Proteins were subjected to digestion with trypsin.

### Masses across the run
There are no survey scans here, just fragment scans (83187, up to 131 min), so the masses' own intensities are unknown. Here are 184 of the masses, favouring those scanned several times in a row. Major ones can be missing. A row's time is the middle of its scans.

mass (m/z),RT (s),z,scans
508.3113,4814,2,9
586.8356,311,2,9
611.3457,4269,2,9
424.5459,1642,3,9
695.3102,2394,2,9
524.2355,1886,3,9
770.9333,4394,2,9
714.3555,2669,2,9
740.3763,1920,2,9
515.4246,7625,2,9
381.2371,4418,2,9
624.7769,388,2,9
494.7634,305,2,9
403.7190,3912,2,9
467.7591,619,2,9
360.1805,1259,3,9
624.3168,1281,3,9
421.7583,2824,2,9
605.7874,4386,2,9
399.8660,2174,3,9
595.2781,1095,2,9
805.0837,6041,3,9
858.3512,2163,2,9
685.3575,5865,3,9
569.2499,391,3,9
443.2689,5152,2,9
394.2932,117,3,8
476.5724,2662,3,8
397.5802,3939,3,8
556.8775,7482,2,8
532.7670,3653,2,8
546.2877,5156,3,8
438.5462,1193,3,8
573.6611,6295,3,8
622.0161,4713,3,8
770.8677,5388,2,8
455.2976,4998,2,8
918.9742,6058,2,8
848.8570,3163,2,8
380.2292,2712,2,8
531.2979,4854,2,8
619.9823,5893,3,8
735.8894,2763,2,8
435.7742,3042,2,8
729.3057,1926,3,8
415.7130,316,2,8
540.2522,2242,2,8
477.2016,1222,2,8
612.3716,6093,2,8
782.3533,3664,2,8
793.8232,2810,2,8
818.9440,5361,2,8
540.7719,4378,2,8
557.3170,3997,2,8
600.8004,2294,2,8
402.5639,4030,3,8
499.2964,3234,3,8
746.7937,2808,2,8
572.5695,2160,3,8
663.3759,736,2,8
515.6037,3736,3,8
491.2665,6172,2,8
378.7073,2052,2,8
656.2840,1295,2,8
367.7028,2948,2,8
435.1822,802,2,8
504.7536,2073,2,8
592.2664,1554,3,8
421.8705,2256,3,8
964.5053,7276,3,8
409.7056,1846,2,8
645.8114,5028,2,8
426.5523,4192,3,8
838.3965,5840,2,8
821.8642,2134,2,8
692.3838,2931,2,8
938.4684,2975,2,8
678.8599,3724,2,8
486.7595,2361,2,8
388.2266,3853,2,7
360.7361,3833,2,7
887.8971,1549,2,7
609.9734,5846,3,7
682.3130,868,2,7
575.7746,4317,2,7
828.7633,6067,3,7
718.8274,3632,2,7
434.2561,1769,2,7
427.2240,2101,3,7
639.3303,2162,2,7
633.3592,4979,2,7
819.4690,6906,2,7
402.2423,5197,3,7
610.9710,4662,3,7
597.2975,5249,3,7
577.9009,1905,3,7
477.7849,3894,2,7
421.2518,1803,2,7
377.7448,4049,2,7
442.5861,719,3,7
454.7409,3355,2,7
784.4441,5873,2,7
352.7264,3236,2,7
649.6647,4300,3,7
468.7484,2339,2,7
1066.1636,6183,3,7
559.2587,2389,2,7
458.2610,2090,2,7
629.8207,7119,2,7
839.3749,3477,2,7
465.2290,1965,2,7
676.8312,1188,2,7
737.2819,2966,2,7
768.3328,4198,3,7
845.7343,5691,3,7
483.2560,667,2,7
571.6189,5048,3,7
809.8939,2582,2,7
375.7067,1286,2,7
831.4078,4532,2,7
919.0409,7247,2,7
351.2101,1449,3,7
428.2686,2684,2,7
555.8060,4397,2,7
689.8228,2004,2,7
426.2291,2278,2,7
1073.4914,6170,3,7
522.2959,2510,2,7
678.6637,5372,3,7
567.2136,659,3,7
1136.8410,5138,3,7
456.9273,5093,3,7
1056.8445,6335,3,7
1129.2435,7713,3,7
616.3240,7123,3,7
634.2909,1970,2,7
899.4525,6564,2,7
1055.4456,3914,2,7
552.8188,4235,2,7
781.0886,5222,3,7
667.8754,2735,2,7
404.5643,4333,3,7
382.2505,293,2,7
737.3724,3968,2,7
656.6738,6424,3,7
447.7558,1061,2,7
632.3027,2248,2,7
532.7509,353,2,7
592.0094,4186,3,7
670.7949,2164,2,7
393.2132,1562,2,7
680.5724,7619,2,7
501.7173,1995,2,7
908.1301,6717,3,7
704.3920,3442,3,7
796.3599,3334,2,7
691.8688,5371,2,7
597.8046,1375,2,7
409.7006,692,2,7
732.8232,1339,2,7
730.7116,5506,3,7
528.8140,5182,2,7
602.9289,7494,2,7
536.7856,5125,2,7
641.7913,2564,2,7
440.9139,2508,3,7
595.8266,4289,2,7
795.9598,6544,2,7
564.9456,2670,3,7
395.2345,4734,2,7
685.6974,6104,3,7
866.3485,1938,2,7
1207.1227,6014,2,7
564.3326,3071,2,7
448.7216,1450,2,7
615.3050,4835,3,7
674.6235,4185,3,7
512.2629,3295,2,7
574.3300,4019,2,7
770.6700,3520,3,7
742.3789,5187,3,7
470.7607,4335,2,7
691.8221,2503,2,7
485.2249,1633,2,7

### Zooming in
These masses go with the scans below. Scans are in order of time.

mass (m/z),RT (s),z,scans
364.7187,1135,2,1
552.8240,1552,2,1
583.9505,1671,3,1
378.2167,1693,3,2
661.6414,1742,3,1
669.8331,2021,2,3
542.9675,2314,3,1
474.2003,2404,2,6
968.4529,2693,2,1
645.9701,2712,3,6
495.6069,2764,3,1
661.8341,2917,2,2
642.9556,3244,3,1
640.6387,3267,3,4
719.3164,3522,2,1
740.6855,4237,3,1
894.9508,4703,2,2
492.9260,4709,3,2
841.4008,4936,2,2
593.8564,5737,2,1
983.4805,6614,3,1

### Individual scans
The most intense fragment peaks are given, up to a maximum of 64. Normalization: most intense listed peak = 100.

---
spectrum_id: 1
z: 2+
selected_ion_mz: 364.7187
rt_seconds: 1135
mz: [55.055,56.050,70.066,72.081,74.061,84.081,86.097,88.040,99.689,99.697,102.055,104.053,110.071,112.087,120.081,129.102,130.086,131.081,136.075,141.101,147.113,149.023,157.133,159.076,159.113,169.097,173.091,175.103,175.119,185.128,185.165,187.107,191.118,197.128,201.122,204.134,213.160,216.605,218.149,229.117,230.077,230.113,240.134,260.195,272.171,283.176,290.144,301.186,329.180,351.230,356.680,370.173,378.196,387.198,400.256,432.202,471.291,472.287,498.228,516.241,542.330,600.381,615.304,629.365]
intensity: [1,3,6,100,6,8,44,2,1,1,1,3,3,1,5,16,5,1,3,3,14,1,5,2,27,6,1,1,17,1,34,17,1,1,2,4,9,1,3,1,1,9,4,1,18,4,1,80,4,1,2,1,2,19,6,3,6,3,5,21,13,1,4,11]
Labelled peaks: {"y1 +K": 147.113, "y2 +G": 204.134, "y3 +P": 301.186, "y4 +V": 400.256, "y5 +A": 471.291, "y6 +A": 542.330, "y7 +S": 629.365, "b2 +VS": 187.107, "b4 +AA": 329.180, "y1-H2O": 129.102, "y1-NH3": 130.086, "y3-H2O": 283.176, "b2-H2O": 169.097, "b3-H2O": 240.134, "a2": 159.113, "int. SA-CO": 131.081, "int. SA": 159.076, "int. VP": 197.128, "int. SAA": 230.113, "P immonium": 70.066, "V immonium": 72.081, "K-NH3 immonium": 84.081}
ID: VSAAVPGK
Posterior probability: 0.99

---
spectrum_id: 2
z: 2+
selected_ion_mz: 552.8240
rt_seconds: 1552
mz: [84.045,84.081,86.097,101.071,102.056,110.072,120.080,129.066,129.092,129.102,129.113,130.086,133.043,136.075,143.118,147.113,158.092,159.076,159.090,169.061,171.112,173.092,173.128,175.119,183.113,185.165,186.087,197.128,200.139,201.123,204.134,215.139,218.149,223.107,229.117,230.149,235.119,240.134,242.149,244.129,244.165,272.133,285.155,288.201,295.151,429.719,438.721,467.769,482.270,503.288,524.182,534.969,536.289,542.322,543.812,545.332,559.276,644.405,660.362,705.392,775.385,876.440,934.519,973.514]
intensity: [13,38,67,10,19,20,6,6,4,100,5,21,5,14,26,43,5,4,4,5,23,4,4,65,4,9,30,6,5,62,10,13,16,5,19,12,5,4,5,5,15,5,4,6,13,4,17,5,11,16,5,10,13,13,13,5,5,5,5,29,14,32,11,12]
Labelled peaks: {"y1 +K": 147.113, "y2 +A": 218.149, "y5 +PNI": 542.322, "y6 +Y": 705.392, "y8 +TK": 934.519, "y8²⁺": 467.769, "y9²⁺ +A": 503.288, "b2 +VA": 171.112, "b6": 660.362, "y1-H2O": 129.102, "y1-NH3": 130.086, "y2-H2O": 200.139, "y2-NH3": 201.123, "a2": 143.118, "a3": 244.165, "precursor-H2O²⁺": 543.812, "K-NH3 immonium": 84.081, "L/I immonium": 86.097, "Y immonium": 136.075}
ID: VATKYPNIAK
Posterior probability: 0.99

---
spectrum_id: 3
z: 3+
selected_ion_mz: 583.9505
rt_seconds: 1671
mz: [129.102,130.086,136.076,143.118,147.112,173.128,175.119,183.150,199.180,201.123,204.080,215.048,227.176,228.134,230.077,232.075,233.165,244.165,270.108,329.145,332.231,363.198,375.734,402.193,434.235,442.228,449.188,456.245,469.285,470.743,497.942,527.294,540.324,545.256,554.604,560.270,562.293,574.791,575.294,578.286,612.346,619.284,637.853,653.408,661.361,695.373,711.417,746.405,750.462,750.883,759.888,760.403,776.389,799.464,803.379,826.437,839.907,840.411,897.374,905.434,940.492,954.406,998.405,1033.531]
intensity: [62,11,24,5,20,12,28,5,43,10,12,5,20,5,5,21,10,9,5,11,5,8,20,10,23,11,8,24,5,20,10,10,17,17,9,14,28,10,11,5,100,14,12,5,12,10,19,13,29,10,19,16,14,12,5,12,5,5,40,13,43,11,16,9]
Labelled peaks: {"y1 +R": 175.119, "y3 +TS": 363.198, "y4 +A": 434.235, "y5 +Q": 562.293, "y6 +V": 661.361, "y7 +D": 776.389, "y8 +E": 905.434, "y9 +K": 1033.531, "y11²⁺ +KI": 637.853, "y12²⁺ +D": 695.373, "y13²⁺ +E": 759.888, "y14²⁺ +C[+57.0215]": 839.907, "y14³⁺": 560.270, "b2 +AC[+57.0215]": 232.075, "y13-H2O²⁺": 750.883, "a2": 204.080, "y14²⁺ 13C": 840.411}
ID: AC[+57.0215]EDKIKEDVQATSR
Posterior probability: 0.99

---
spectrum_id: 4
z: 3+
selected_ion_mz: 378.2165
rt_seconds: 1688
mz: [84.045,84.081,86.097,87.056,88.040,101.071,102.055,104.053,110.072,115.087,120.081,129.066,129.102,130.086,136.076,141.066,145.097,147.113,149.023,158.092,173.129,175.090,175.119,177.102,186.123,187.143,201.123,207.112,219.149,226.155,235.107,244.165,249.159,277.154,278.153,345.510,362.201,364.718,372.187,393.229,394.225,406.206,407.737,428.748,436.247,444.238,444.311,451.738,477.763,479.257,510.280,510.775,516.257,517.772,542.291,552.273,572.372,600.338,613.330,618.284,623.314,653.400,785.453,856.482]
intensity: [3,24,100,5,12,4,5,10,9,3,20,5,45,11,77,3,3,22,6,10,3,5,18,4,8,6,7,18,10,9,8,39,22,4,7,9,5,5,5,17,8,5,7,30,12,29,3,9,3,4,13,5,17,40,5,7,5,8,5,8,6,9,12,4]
Labelled peaks: {"y1 +K": 147.113, "y2 +P": 244.165, "y5 +DQL": 600.338, "y6²⁺ +K": 364.718, "y7 +G": 785.453, "y7²⁺": 393.229, "y8 +A": 856.482, "y8²⁺": 428.748, "y9²⁺ +Y": 510.280, "b2 +IY": 277.154, "y1-H2O": 129.102, "y1-NH3": 130.086, "y2-H2O": 226.155, "a2": 249.159, "int. AG": 129.066, "int. GK": 186.123, "int. YA-CO": 207.112, "int. YA": 235.107, "int. KDQ": 372.187, "Q-NH3 immonium": 84.045, "K-NH3 immonium": 84.081, "L/I immonium": 86.097, "D immonium": 88.040, "Q immonium": 101.071, "Y immonium": 136.076}
ID: IYAGKDQLPK
Posterior probability: 0.99

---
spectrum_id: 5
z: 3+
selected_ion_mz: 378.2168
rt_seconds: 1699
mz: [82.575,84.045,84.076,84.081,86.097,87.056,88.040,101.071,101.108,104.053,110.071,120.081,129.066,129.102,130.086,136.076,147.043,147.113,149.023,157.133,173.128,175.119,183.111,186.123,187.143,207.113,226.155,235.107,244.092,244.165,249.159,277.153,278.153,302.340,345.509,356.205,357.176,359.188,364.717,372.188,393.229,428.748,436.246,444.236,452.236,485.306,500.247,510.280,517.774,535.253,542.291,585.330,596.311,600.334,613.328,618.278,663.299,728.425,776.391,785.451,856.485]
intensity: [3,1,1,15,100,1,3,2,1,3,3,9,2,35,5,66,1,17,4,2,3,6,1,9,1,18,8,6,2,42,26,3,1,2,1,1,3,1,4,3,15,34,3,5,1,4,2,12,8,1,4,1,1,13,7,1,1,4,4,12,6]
Same precursor as scan 4 and at about the same time. The peaks in common include scan 4's y2, y5, y6²⁺, y7, y7²⁺, y8, y8²⁺ and y9²⁺.
Labelled peaks: {"y1 +K": 147.113, "y2 +P": 244.165, "y4 +QL": 485.306, "y5 +D": 600.334, "y6 +K": 728.425, "y6²⁺": 364.717, "y7 +G": 785.451, "y7²⁺": 393.229, "y8 +A": 856.485, "y8²⁺": 428.748, "y9²⁺ +Y": 510.280, "b2 +IY": 277.153, "b7": 776.391, "y1-H2O": 129.102, "y1-NH3": 130.086, "y2-H2O": 226.155, "y6-NH3²⁺": 356.205, "a2": 249.159, "int. AG": 129.066, "int. GK": 186.123, "int. YA-CO": 207.113, "int. YA": 235.107, "int. DQ": 244.092, "int. DQL": 357.176, "int. KDQ": 372.188, "Q-NH3 immonium": 84.045, "K-NH3 immonium": 84.081, "L/I immonium": 86.097, "D immonium": 88.040, "Q immonium": 101.071, "K immonium": 101.108, "Y immonium": 136.076}
ID: IYAGKDQLPK
Posterior probability: 0.99

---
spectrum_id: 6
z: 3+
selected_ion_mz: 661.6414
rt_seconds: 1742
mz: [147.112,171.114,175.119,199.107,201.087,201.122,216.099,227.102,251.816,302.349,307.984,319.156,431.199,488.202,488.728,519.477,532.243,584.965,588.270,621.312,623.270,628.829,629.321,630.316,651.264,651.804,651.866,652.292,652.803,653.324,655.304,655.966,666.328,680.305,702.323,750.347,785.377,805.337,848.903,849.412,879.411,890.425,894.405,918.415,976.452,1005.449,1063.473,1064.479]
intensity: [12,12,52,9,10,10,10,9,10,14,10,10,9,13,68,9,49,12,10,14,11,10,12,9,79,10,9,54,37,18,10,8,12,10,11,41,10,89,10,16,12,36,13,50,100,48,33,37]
Labelled peaks: {"y1 +K": 147.112, "y5": 621.312, "y6 +E": 750.347, "y8 +PE": 976.452, "y8²⁺": 488.728, "y9 +S": 1063.473, "y9²⁺": 532.243, "b3²⁺ +RNC[+57.0215]": 216.099, "b4 +G": 488.202, "b5 +Y": 651.264, "b7 +PG": 805.337, "b8 +I": 918.415, "b9 +S": 1005.449, "y7-H2O²⁺": 431.199, "a5": 623.270, "a8": 890.425, "precursor-NH3³⁺": 655.304, "int. GI": 171.114, "int. PE-CO": 199.107, "int. IS": 201.122, "int. PE": 227.102, "y9 13C": 1064.479}
ID: RNC[+57.0215]GYPGISPEEC[+57.0215]ASRK selected as M+2
Posterior probability: 0.99

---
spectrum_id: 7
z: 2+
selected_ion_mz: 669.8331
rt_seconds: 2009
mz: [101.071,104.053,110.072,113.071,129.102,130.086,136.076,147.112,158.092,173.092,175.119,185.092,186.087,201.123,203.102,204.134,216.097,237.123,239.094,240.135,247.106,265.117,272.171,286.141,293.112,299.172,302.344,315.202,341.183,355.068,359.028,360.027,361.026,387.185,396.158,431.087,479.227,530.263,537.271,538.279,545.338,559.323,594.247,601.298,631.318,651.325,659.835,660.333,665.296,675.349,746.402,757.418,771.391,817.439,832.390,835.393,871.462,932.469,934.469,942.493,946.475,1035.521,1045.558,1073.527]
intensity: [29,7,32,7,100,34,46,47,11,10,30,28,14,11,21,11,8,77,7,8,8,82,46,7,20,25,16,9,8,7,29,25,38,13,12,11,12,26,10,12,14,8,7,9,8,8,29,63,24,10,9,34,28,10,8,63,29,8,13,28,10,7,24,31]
Labelled peaks: {"y1 +K": 147.112, "y4 +GM[+15.9949]Q": 479.227, "y5 +D": 594.247, "y6 +A": 665.296, "y8 +GL": 835.393, "y9 +V": 934.469, "y10 +T": 1035.521, "b2 +TT": 203.102, "y1-H2O": 129.102, "y1-NH3": 130.086, "b2-H2O": 185.092, "b3-H2O": 286.141, "b4-H2O": 387.185, "Q immonium": 101.071, "M immonium": 104.053}
ID: TTTTVGLADGM[+15.9949]QK
Posterior probability: 0.99

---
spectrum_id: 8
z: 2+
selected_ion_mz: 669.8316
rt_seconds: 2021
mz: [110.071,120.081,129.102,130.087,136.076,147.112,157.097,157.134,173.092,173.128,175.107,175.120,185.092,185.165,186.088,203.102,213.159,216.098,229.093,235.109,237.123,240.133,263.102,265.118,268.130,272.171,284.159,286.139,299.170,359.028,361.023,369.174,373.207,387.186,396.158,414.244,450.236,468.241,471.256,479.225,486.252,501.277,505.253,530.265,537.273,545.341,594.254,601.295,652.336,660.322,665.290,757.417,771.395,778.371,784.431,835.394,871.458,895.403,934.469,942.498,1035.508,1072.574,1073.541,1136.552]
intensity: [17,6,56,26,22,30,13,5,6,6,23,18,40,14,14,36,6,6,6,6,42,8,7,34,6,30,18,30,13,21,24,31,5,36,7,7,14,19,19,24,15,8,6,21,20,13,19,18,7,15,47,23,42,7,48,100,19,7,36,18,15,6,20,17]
Same precursor as scan 7 and at about the same time. Shared peaks include scan 7's b2, y1, y4, y5, y6, y8, y9 and y10.
Labelled peaks: {"y1 +K": 147.112, "y4 +GM[+15.9949]Q": 479.225, "y5 +D": 594.254, "y6 +A": 665.290, "y7 +L": 778.371, "y8 +G": 835.394, "y9 +V": 934.469, "y10 +T": 1035.508, "y11 +T": 1136.552, "b2 +TT": 203.102, "y1-H2O": 129.102, "y1-NH3": 130.087, "y6-CH4SO": 601.295, "y8-CH4SO": 771.395, "b2-H2O": 185.092, "b3-H2O": 286.139, "b4-H2O": 387.186, "b5-H2O": 486.252, "a2": 175.107}
ID: TTTTVGLADGM[+15.9949]QK
Posterior probability: 0.99

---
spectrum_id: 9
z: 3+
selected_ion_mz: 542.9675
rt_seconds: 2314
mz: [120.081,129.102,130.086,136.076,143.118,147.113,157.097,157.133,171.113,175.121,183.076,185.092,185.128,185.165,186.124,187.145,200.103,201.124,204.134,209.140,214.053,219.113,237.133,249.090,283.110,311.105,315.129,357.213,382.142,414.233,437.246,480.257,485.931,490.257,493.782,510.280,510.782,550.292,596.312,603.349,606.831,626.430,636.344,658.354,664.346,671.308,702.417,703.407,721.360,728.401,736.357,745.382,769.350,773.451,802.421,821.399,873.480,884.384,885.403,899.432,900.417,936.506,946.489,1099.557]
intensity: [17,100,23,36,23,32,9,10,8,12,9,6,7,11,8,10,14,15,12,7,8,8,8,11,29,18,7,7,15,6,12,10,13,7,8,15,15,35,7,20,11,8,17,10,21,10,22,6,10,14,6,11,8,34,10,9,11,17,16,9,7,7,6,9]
Labelled peaks: {"y1 +K": 147.113, "y2 +G": 204.134, "y10²⁺": 550.292, "y11²⁺ +L": 606.831, "y12²⁺ +D": 664.346, "y13²⁺ +K": 728.401, "y13³⁺": 485.931, "b2 +GL": 171.113, "b4 +KD": 414.233, "y1-H2O": 129.102, "y1-NH3": 130.086, "y2-H2O": 186.124, "a2": 143.118, "int. LKD": 357.213}
ID: GLKDLPSEERPTVGK selected as M+1
Posterior probability: 0.90

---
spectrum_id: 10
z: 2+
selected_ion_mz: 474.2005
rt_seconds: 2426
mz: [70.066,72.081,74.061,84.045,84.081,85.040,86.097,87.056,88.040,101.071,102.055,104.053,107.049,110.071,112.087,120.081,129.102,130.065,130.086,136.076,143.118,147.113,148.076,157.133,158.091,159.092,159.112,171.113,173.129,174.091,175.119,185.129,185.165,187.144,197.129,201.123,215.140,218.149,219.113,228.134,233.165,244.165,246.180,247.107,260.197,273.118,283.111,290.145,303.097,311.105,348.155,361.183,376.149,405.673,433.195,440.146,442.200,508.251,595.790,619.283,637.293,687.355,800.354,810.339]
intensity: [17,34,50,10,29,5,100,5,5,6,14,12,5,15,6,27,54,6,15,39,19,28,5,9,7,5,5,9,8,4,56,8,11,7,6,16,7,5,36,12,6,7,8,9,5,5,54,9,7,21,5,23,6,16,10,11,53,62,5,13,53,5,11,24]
Labelled peaks: {"y1 +R": 175.119, "y2 +D": 290.145, "y3 +A": 361.183, "y4 +F": 508.251, "y5 +E": 637.293, "y6 +Y": 800.354, "b2 +M[+15.9949]Y": 311.105, "b3 +E": 440.146, "y1-NH3": 158.091, "y2-NH3": 273.118, "y5-H2O": 619.283, "b2-CH4SO": 247.107, "b3-CH4SO": 376.149, "a2": 283.111, "precursor-CH4SO²⁺": 442.200, "int. EFA": 348.155, "E-H2O immonium": 84.045, "D immonium": 88.040, "E immonium": 102.055, "M immonium": 104.053, "R-NH3 immonium": 112.087, "F immonium": 120.081, "Y immonium": 136.076}
ID: M[+15.9949]YEFADR
Posterior probability: 0.99

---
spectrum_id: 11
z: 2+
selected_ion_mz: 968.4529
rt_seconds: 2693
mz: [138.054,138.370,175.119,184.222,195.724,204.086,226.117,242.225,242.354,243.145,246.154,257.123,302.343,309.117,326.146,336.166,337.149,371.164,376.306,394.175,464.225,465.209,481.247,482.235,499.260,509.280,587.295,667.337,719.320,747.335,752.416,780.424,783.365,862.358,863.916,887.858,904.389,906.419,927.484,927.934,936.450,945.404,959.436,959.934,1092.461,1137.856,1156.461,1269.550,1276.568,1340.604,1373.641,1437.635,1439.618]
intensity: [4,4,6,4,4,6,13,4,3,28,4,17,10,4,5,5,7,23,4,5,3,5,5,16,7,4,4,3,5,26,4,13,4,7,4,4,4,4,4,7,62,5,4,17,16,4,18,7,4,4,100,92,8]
Labelled peaks: {"y1 +R": 175.119, "y2 +A": 246.154, "y5 +GFH": 587.295, "y6 +C[+57.0215]": 747.335, "y7 +D": 862.358, "y9 +FM[+15.9949]": 1156.461, "y10 +I": 1269.550, "y11 +A": 1340.604, "y12 +P": 1437.635, "y12²⁺": 719.320, "y13²⁺ +K": 783.365, "b3 +AGQ": 257.123, "b4 +N": 371.164, "b5 +K": 499.260, "b7 +PA": 667.337, "b8 +I": 780.424, "b9 +F": 927.484, "y9-CH4SO": 1092.461, "y12-CH4SO": 1373.641, "b5-H2O": 481.247, "b5-NH3": 482.235, "precursor-CH4SO²⁺": 936.450, "precursor-H2O²⁺": 959.436, "precursor-NH3²⁺": 959.934, "int. NK": 243.145}
ID: AGQNKPAIFM[+15.9949]DC[+57.0215]GFHAR
Posterior probability: 0.99

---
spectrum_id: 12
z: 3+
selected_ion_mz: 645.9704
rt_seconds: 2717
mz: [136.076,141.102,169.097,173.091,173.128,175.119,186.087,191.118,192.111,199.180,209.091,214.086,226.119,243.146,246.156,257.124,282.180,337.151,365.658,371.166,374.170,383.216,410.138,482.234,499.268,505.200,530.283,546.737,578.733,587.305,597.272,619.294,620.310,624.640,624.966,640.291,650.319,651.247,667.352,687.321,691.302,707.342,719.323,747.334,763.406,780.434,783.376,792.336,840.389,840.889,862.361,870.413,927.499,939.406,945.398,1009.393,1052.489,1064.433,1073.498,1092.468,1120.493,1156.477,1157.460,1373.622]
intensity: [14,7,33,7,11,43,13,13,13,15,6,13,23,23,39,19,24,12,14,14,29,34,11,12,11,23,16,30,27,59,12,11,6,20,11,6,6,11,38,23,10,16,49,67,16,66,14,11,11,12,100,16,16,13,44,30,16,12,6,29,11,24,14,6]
The same neutral mass as scan 11, at another charge and at about the same time. The peaks in common include that scan's y1, y2, y5, y6, y7, y9, y12²⁺ and y13²⁺.
Labelled peaks: {"y1 +R": 175.119, "y2 +A": 246.156, "y3 +H": 383.216, "y3²⁺": 192.111, "y4 +F": 530.283, "y5 +G": 587.305, "y6 +C[+57.0215]": 747.334, "y6²⁺": 374.170, "y7 +D": 862.361, "y8 +M[+15.9949]": 1009.393, "y8²⁺": 505.200, "y9 +F": 1156.477, "y9²⁺": 578.733, "y12²⁺ +PAI": 719.323, "y13²⁺ +K": 783.376, "y14²⁺ +N": 840.389, "b3 +AGQ": 257.124, "b4 +N": 371.166, "b5 +K": 499.268, "b7 +PA": 667.352, "b8 +I": 780.434, "b9 +F": 927.499, "y6-NH3²⁺": 365.658, "y8-CH4SO": 945.398, "y9-CH4SO": 1092.468, "y9-CH4SO²⁺": 546.737, "y12-CH4SO²⁺": 687.321, "b5-NH3": 482.234, "b7-NH3": 650.319, "b8-NH3": 763.406, "precursor-CH4SO³⁺": 624.640, "precursor-NH3³⁺": 640.291, "int. PA-CO": 141.102, "int. PA": 169.097, "int. GQ": 186.087, "int. NK": 243.146, "int. PAI": 282.180, "int. FM[+15.9949]D": 410.138, "y14²⁺ 13C": 840.889}
ID: AGQNKPAIFM[+15.9949]DC[+57.0215]GFHAR
Posterior probability: 0.99

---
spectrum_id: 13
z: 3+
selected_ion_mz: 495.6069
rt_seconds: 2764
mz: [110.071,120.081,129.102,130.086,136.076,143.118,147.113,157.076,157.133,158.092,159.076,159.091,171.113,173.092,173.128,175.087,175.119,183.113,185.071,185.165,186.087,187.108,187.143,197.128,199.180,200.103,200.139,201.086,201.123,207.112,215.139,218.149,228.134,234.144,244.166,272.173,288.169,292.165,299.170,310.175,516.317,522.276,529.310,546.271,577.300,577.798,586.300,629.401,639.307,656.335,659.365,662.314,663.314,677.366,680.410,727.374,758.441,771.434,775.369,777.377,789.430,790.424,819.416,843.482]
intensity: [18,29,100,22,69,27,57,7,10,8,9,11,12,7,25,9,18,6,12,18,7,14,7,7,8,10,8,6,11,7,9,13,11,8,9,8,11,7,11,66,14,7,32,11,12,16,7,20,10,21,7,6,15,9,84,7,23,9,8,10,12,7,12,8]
Labelled peaks: {"y1 +K": 147.113, "y2 +A": 218.149, "y5 +NAL": 516.317, "y6 +L": 629.401, "y7 +E": 758.441, "b6": 656.335, "b7 +A": 727.374, "b11²⁺": 577.798, "y1-H2O": 129.102, "y1-NH3": 130.086, "y2-H2O": 200.139, "y2-NH3": 201.123, "b6-NH3": 639.307}
ID: KLGENNAELNALAK
Posterior probability: 0.99

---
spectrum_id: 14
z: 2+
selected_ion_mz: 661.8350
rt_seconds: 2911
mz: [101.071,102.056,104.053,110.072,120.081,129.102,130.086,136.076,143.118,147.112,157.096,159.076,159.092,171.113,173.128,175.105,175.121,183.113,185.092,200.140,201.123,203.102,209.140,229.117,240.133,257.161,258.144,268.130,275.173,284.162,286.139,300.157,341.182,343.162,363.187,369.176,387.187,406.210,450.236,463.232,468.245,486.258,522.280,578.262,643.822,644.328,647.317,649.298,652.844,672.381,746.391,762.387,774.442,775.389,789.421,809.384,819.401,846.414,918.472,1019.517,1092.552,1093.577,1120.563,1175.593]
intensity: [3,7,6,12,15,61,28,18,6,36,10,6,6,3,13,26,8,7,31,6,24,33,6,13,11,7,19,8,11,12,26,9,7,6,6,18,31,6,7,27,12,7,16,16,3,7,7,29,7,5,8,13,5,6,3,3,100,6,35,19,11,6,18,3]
Against scan 8, the neutral mass is about 15.99 Da lighter. The peaks in common include that scan's b2 and y1. Shifted by that mass: that scan's y4 to 463.232, y5 to 578.262, y6 to 649.298, y7 to 762.387, y8 to 819.401.
Labelled peaks: {"y1 +K": 147.112, "y2 +Q": 275.173, "y3 +M": 406.210, "y4 +G": 463.232, "y5 +D": 578.262, "y6 +A": 649.298, "y7 +L": 762.387, "y8 +G": 819.401, "y9 +V": 918.472, "y10 +T": 1019.517, "y11 +T": 1120.563, "b2 +TT": 203.102, "y1-H2O": 129.102, "y1-NH3": 130.086, "y2-H2O": 257.161, "y2-NH3": 258.144, "b2-H2O": 185.092, "b3-H2O": 286.139, "b4-H2O": 387.187, "b5-H2O": 486.258, "a2": 175.105, "int. GL-CO": 143.118, "int. VG": 157.096, "int. GL": 171.113, "int. TV-CO": 173.128, "int. TV-H2O": 183.113, "int. TV": 201.123, "int. LAD": 300.157, "Q immonium": 101.071, "M immonium": 104.053}
ID: TTTTVGLADGMQK
Posterior probability: 0.99

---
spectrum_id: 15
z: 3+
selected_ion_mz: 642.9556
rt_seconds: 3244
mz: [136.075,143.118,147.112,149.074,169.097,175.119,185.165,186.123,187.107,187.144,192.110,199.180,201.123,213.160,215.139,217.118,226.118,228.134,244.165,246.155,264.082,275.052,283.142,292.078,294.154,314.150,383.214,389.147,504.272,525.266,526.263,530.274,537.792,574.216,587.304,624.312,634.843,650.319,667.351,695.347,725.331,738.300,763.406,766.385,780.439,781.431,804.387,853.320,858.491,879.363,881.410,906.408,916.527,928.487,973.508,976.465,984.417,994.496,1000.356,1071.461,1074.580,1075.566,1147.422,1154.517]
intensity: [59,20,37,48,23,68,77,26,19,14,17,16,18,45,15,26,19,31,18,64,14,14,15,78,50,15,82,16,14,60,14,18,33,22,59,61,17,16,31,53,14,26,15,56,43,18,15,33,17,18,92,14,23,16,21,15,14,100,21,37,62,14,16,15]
Relative to scan 12, the neutral mass is about 9.04 Da lighter. Shared peaks include that scan's b7, b8, y1, y2, y3, y3²⁺, y4 and y5. Moved by the same mass, divided by the ion's charge: that scan's y6 to 738.300, y7 to 853.320, y8 to 1000.356, y9 to 1147.422, y9²⁺ to 574.216.
Labelled peaks: {"y1 +R": 175.119, "y2 +A": 246.155, "y3 +H": 383.214, "y3²⁺": 192.110, "y4 +F": 530.274, "y5 +G": 587.304, "y5²⁺": 294.154, "y6 +C[+47.9847]": 738.300, "y7 +D": 853.320, "y8 +M[+15.9949]": 1000.356, "y9 +F": 1147.422, "y9²⁺": 574.216, "b7": 667.351, "b8 +I": 780.439, "b7-NH3": 650.319, "b8-NH3": 763.406}
ID: AGQNKPAIFM[+15.9949]DC[+47.9847]GFHAR
Posterior probability: 0.90

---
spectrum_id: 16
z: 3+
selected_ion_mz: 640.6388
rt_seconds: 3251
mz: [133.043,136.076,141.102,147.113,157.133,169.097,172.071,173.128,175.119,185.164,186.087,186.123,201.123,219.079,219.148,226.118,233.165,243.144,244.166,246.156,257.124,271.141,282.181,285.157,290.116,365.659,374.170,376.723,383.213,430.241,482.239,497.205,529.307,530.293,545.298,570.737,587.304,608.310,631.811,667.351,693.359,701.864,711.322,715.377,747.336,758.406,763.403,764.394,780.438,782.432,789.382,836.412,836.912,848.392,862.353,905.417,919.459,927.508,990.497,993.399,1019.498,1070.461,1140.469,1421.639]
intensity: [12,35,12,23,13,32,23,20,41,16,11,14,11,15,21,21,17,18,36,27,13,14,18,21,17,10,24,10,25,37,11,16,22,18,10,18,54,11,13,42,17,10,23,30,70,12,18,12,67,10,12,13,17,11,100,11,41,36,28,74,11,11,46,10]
Relative to scan 12, the neutral mass is about 15.99 Da lighter. Shared peaks include scan 12's b9, y1, y2, y3, y5, y6, y6²⁺ and y7. Shifted by that mass, divided by the ion's charge: that scan's y8 to 993.399, y8²⁺ to 497.205, y9 to 1140.469, y9²⁺ to 570.737, y12²⁺ to 711.322.
Labelled peaks: {"y1 +R": 175.119, "y2 +A": 246.156, "y3 +H": 383.213, "y5 +GF": 587.304, "y6 +C[+57.0215]": 747.336, "y6²⁺": 374.170, "y7 +D": 862.353, "y8 +M": 993.399, "y8²⁺": 497.205, "y9 +F": 1140.469, "y9²⁺": 570.737, "y12 +PAI": 1421.639, "y12²⁺": 711.322, "b3 +AGQ": 257.124, "b7": 667.351, "b8 +I": 780.438, "b9 +F": 927.508, "y6-NH3²⁺": 365.659, "b5-NH3": 482.239, "b8-NH3": 763.403, "int. PA-CO": 141.102, "int. PA": 169.097, "int. GQ": 186.087, "int. NK": 243.144, "int. PAI": 282.181, "C(cam) immonium": 133.043}
ID: AGQNKPAIFMDC[+57.0215]GFHAR
Posterior probability: 0.99

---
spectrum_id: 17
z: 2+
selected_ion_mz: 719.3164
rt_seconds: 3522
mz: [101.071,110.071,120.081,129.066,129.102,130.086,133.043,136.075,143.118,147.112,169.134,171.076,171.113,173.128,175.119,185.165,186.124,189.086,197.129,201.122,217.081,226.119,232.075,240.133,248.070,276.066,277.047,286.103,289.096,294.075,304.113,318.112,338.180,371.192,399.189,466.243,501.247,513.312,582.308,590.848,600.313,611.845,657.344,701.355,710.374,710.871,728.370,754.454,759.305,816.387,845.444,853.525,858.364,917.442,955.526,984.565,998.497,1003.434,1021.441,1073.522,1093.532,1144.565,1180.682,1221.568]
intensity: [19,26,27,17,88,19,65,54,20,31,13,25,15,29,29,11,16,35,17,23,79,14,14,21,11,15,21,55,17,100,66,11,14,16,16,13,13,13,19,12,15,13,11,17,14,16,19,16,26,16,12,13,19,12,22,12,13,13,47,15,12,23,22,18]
Labelled peaks: {"y2 +C[+57.0215]D": 294.075, "y7": 759.305, "y8 +V": 858.364, "y9 +Y": 1021.441, "y11 +SI": 1221.568, "b2 +TD": 217.081, "b3 +S": 304.113, "b7": 816.387, "b8 +T": 917.442, "b10 +VG": 1073.522, "b11 +A": 1144.565, "y2-H2O": 276.066, "y9-H2O": 1003.434, "b3-H2O": 286.103, "b4-H2O": 399.189, "b9-H2O": 998.497, "a2": 189.086, "int. GA-CO": 101.071, "int. GA": 129.066, "int. SI-CO": 173.128, "int. SI": 201.122, "int. AC[+57.0215]": 232.075, "int. GAC[+57.0215]": 289.096, "int. VHT": 338.180, "int. YVHT": 501.247, "H immonium": 110.071, "C(cam) immonium": 133.043, "Y immonium": 136.075}
ID: TDSIYVHTVGAC[+57.0215]D
Posterior probability: 0.99

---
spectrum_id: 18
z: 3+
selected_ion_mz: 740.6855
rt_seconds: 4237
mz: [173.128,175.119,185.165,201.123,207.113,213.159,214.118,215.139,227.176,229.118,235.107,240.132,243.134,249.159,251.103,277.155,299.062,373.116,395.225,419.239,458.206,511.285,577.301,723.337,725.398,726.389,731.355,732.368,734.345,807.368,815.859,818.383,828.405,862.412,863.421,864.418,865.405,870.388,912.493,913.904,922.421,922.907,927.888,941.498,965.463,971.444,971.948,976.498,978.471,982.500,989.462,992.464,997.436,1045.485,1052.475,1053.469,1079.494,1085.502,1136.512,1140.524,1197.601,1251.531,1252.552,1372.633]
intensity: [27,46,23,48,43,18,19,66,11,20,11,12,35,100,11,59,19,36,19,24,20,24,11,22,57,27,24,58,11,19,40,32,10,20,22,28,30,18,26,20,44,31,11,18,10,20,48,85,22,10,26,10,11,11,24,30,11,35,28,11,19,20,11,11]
Labelled peaks: {"y1 +R": 175.119, "y3 +PF": 419.239, "y6 +EQM": 807.368, "y8 +GT": 965.463, "y9 +N": 1079.494, "y10 +G": 1136.512, "y11 +D": 1251.531, "y15²⁺": 815.859, "y16²⁺ +V": 865.405, "y17²⁺ +N": 922.421, "y18²⁺ +V": 971.948, "y19²⁺ +Y": 1053.469, "b2 +IY": 277.155, "b11": 1140.524, "y17-NH3²⁺": 913.904, "a2": 249.159, "precursor-H2O³⁺": 734.345}
ID: IYVNVNAGHDGNGTEQMPFR selected as M+1
Posterior probability: 0.99

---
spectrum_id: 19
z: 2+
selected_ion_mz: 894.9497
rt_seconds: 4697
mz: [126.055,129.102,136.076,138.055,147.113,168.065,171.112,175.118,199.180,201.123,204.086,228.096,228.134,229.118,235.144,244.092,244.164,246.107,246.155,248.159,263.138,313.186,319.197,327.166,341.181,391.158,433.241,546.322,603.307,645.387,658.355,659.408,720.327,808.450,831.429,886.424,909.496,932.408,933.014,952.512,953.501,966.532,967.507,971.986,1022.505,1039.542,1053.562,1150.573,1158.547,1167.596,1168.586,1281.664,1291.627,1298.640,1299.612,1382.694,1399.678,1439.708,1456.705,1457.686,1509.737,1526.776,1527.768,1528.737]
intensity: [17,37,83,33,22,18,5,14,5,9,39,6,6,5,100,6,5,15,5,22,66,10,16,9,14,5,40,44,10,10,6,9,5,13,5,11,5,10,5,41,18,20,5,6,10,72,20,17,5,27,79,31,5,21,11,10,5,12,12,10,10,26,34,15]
Labelled peaks: {"y1 +K": 147.113, "y2 +T": 248.159, "y3 +A": 319.197, "y4 +N": 433.241, "y5 +L": 546.322, "y6 +V": 645.387, "y7 +Y": 808.450, "y9 +GS": 952.512, "y10 +S": 1039.542, "y11 +E": 1168.586, "y12 +L": 1281.664, "y13 +T": 1382.694, "y15 +SG": 1526.776, "b2 +VY": 263.138, "y1-H2O": 129.102, "y10-NH3": 1022.505, "y11-H2O": 1150.573, "y15-NH3": 1509.737, "b6-H2O": 603.307, "a2": 235.144, "precursor-NH3²⁺": 886.424, "int. SGT-H2O": 228.096, "int. LN": 228.134, "int. SGT": 246.107, "Y immonium": 136.076, "y15 13C": 1527.768}
ID: VYSGTLESGSYVLNATK
Posterior probability: 0.90

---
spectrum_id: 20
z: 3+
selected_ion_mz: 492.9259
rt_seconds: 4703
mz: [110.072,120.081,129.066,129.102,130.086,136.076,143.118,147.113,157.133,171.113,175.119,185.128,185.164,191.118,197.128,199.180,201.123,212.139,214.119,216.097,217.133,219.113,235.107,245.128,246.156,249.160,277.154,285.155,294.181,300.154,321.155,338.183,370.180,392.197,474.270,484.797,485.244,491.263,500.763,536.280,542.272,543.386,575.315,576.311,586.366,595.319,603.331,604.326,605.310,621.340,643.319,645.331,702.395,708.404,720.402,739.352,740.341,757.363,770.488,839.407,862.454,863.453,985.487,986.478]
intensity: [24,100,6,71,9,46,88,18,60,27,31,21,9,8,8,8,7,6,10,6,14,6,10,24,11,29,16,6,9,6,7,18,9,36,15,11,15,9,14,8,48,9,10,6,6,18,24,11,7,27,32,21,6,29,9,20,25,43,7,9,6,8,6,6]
Labelled peaks: {"y1 +R": 175.119, "y2 +Y": 338.183, "y4 +GF": 542.272, "y5 +T": 643.319, "y6 +N": 757.363, "b4": 474.270, "b5 +F": 621.340, "b6 +V": 720.402, "y2-NH3": 321.155, "y6-H2O": 739.352, "y6-NH3": 740.341, "y6-H2O²⁺": 370.180, "y7-NH3": 839.407, "y8-H2O": 985.487, "y8-NH3": 986.478, "b2-H2O": 212.139, "b5-H2O": 603.331, "b6-H2O": 702.395, "int. VN": 214.119, "int. NT": 216.097, "int. PF-CO": 217.133, "int. PF": 245.128, "int. PFF": 392.197, "int. PFFV": 491.263, "int. PFFVN": 605.310, "F immonium": 120.081, "Y immonium": 136.076}
ID: KTPFFVNTGFYR
Posterior probability: 0.99

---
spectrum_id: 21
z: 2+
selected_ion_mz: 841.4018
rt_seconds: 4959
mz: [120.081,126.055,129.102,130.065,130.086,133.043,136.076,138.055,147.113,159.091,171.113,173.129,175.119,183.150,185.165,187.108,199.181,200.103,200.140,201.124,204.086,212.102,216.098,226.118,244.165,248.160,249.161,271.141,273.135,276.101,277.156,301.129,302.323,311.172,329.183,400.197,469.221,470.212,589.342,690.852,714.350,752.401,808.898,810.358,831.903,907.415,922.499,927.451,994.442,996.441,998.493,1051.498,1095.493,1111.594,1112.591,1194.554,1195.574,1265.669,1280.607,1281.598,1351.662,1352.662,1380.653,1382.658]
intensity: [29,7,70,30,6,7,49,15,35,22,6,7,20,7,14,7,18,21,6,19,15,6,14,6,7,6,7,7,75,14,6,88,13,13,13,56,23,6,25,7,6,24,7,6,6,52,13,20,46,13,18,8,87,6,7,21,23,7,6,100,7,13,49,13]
Labelled peaks: {"y1 +K": 147.113, "y2 +T": 248.160, "y5 +PMI": 589.342, "y6 +Y": 752.401, "y8 +GI": 922.499, "y11 +NDE": 1280.607, "y12 +A": 1351.662, "b3 +GAA": 200.103, "y1-H2O": 129.102, "y1-NH3": 130.086, "Y immonium": 136.076}
ID: GAAMANDEGIYPMITK
Posterior probability: 0.90

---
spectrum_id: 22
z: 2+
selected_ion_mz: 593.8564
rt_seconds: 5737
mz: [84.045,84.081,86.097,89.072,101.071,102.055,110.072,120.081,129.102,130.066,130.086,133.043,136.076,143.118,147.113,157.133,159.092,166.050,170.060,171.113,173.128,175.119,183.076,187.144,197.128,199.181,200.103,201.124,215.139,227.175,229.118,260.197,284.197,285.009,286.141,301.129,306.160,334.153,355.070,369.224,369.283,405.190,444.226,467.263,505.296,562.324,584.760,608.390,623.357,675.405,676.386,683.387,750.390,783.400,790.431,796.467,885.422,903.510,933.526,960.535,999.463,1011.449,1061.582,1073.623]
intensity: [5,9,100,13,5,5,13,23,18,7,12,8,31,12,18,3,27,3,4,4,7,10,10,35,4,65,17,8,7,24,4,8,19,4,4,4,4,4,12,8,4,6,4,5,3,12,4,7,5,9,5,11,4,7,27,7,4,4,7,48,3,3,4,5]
Labelled peaks: {"y1 +K": 147.113, "y5": 505.296, "y6 +G": 562.324, "y7 +L": 675.405, "y8 +D": 790.431, "y9 +I": 903.510, "y10 +G": 960.535, "y11 +L": 1073.623, "b2 +LL": 227.175, "b3 +G": 284.197, "y1-H2O": 129.102, "y1-NH3": 130.086, "a2": 199.181, "int. LG-CO": 143.118, "int. LG": 171.113, "int. TV-CO": 173.128, "int. TV": 201.124, "int. ID": 229.118, "int. GID": 286.141, "K-NH3 immonium": 84.081, "L/I immonium": 86.097}
ID: LLGIDLGGTTVK
Posterior probability: 0.99
Probable co-eluting peptide: AQWFAIQHISLNPPR/3 at m/z 593.32, with y1 175.119, b2 200.103, y3 369.224, y6 683.387, y7 796.467, y8 933.526, y9 1061.582

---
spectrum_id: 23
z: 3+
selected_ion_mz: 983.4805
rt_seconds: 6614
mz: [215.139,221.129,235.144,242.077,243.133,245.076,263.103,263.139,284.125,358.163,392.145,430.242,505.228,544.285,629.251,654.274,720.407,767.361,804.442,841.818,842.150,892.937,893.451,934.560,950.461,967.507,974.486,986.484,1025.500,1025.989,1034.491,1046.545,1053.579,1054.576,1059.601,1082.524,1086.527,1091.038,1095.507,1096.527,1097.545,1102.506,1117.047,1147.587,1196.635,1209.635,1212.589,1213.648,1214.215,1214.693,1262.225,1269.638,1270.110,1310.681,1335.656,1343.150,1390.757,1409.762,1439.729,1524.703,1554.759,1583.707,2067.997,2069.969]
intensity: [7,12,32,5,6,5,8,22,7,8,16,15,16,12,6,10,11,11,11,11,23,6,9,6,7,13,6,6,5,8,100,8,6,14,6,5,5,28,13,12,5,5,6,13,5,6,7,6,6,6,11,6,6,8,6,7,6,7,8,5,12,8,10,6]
Labelled peaks: {"y4": 430.242, "y5 +N": 544.285, "y7 +FI": 804.442, "y8 +Y": 967.507, "y10 +TK": 1196.635, "y11 +N": 1310.681, "y12 +E": 1439.729, "y13 +D": 1554.759, "y15²⁺ +MV": 892.937, "y16²⁺ +D": 950.461, "y18 +PA": 2067.997, "y18²⁺": 1034.491, "y19²⁺ +I": 1091.038, "y20²⁺ +I": 1147.587, "y22²⁺ +DE": 1269.638, "y23²⁺ +F": 1343.150, "b2 +YV": 263.139, "b5 +FDE": 654.274, "b6 +I": 767.361, "y18-H2O²⁺": 1025.500, "y18-NH3²⁺": 1025.989, "y19-NH3²⁺": 1082.524, "a2": 235.144, "int. EI-CO": 215.139, "int. EI": 243.133, "int. DE": 245.076, "int. FD": 263.103, "int. PAD": 284.125, "int. DEI": 358.163, "int. FDE": 392.145, "int. FDEI": 505.228}
ID: YVFDEIIPADMVDENTKYFINPTGR selected as M+1
Posterior probability: 0.99

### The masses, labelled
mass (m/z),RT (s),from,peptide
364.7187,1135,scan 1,VSAAVPGK
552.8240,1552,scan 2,VATKYPNIAK
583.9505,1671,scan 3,AC[+57.0215]EDKIKEDVQATSR
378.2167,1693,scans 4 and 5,IYAGKDQLPK
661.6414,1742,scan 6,RNC[+57.0215]GYPGISPEEC[+57.0215]ASRK selected as M+2
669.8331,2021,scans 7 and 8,TTTTVGLADGM[+15.9949]QK
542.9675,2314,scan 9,GLKDLPSEERPTVGK selected as M+1
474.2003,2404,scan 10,M[+15.9949]YEFADR
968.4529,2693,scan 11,AGQNKPAIFM[+15.9949]DC[+57.0215]GFHAR
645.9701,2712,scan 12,AGQNKPAIFM[+15.9949]DC[+57.0215]GFHAR
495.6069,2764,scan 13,KLGENNAELNALAK
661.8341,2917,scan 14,TTTTVGLADGMQK
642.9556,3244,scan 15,AGQNKPAIFM[+15.9949]DC[+47.9847]GFHAR
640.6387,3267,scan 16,AGQNKPAIFMDC[+57.0215]GFHAR
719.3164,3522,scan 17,TDSIYVHTVGAC[+57.0215]D
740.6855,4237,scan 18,IYVNVNAGHDGNGTEQMPFR selected as M+1
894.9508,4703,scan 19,VYSGTLESGSYVLNATK
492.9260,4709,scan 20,KTPFFVNTGFYR
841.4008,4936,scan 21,GAAMANDEGIYPMITK
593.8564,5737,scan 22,LLGIDLGGTTVK
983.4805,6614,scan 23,YVFDEIIPADMVDENTKYFINPTGR selected as M+1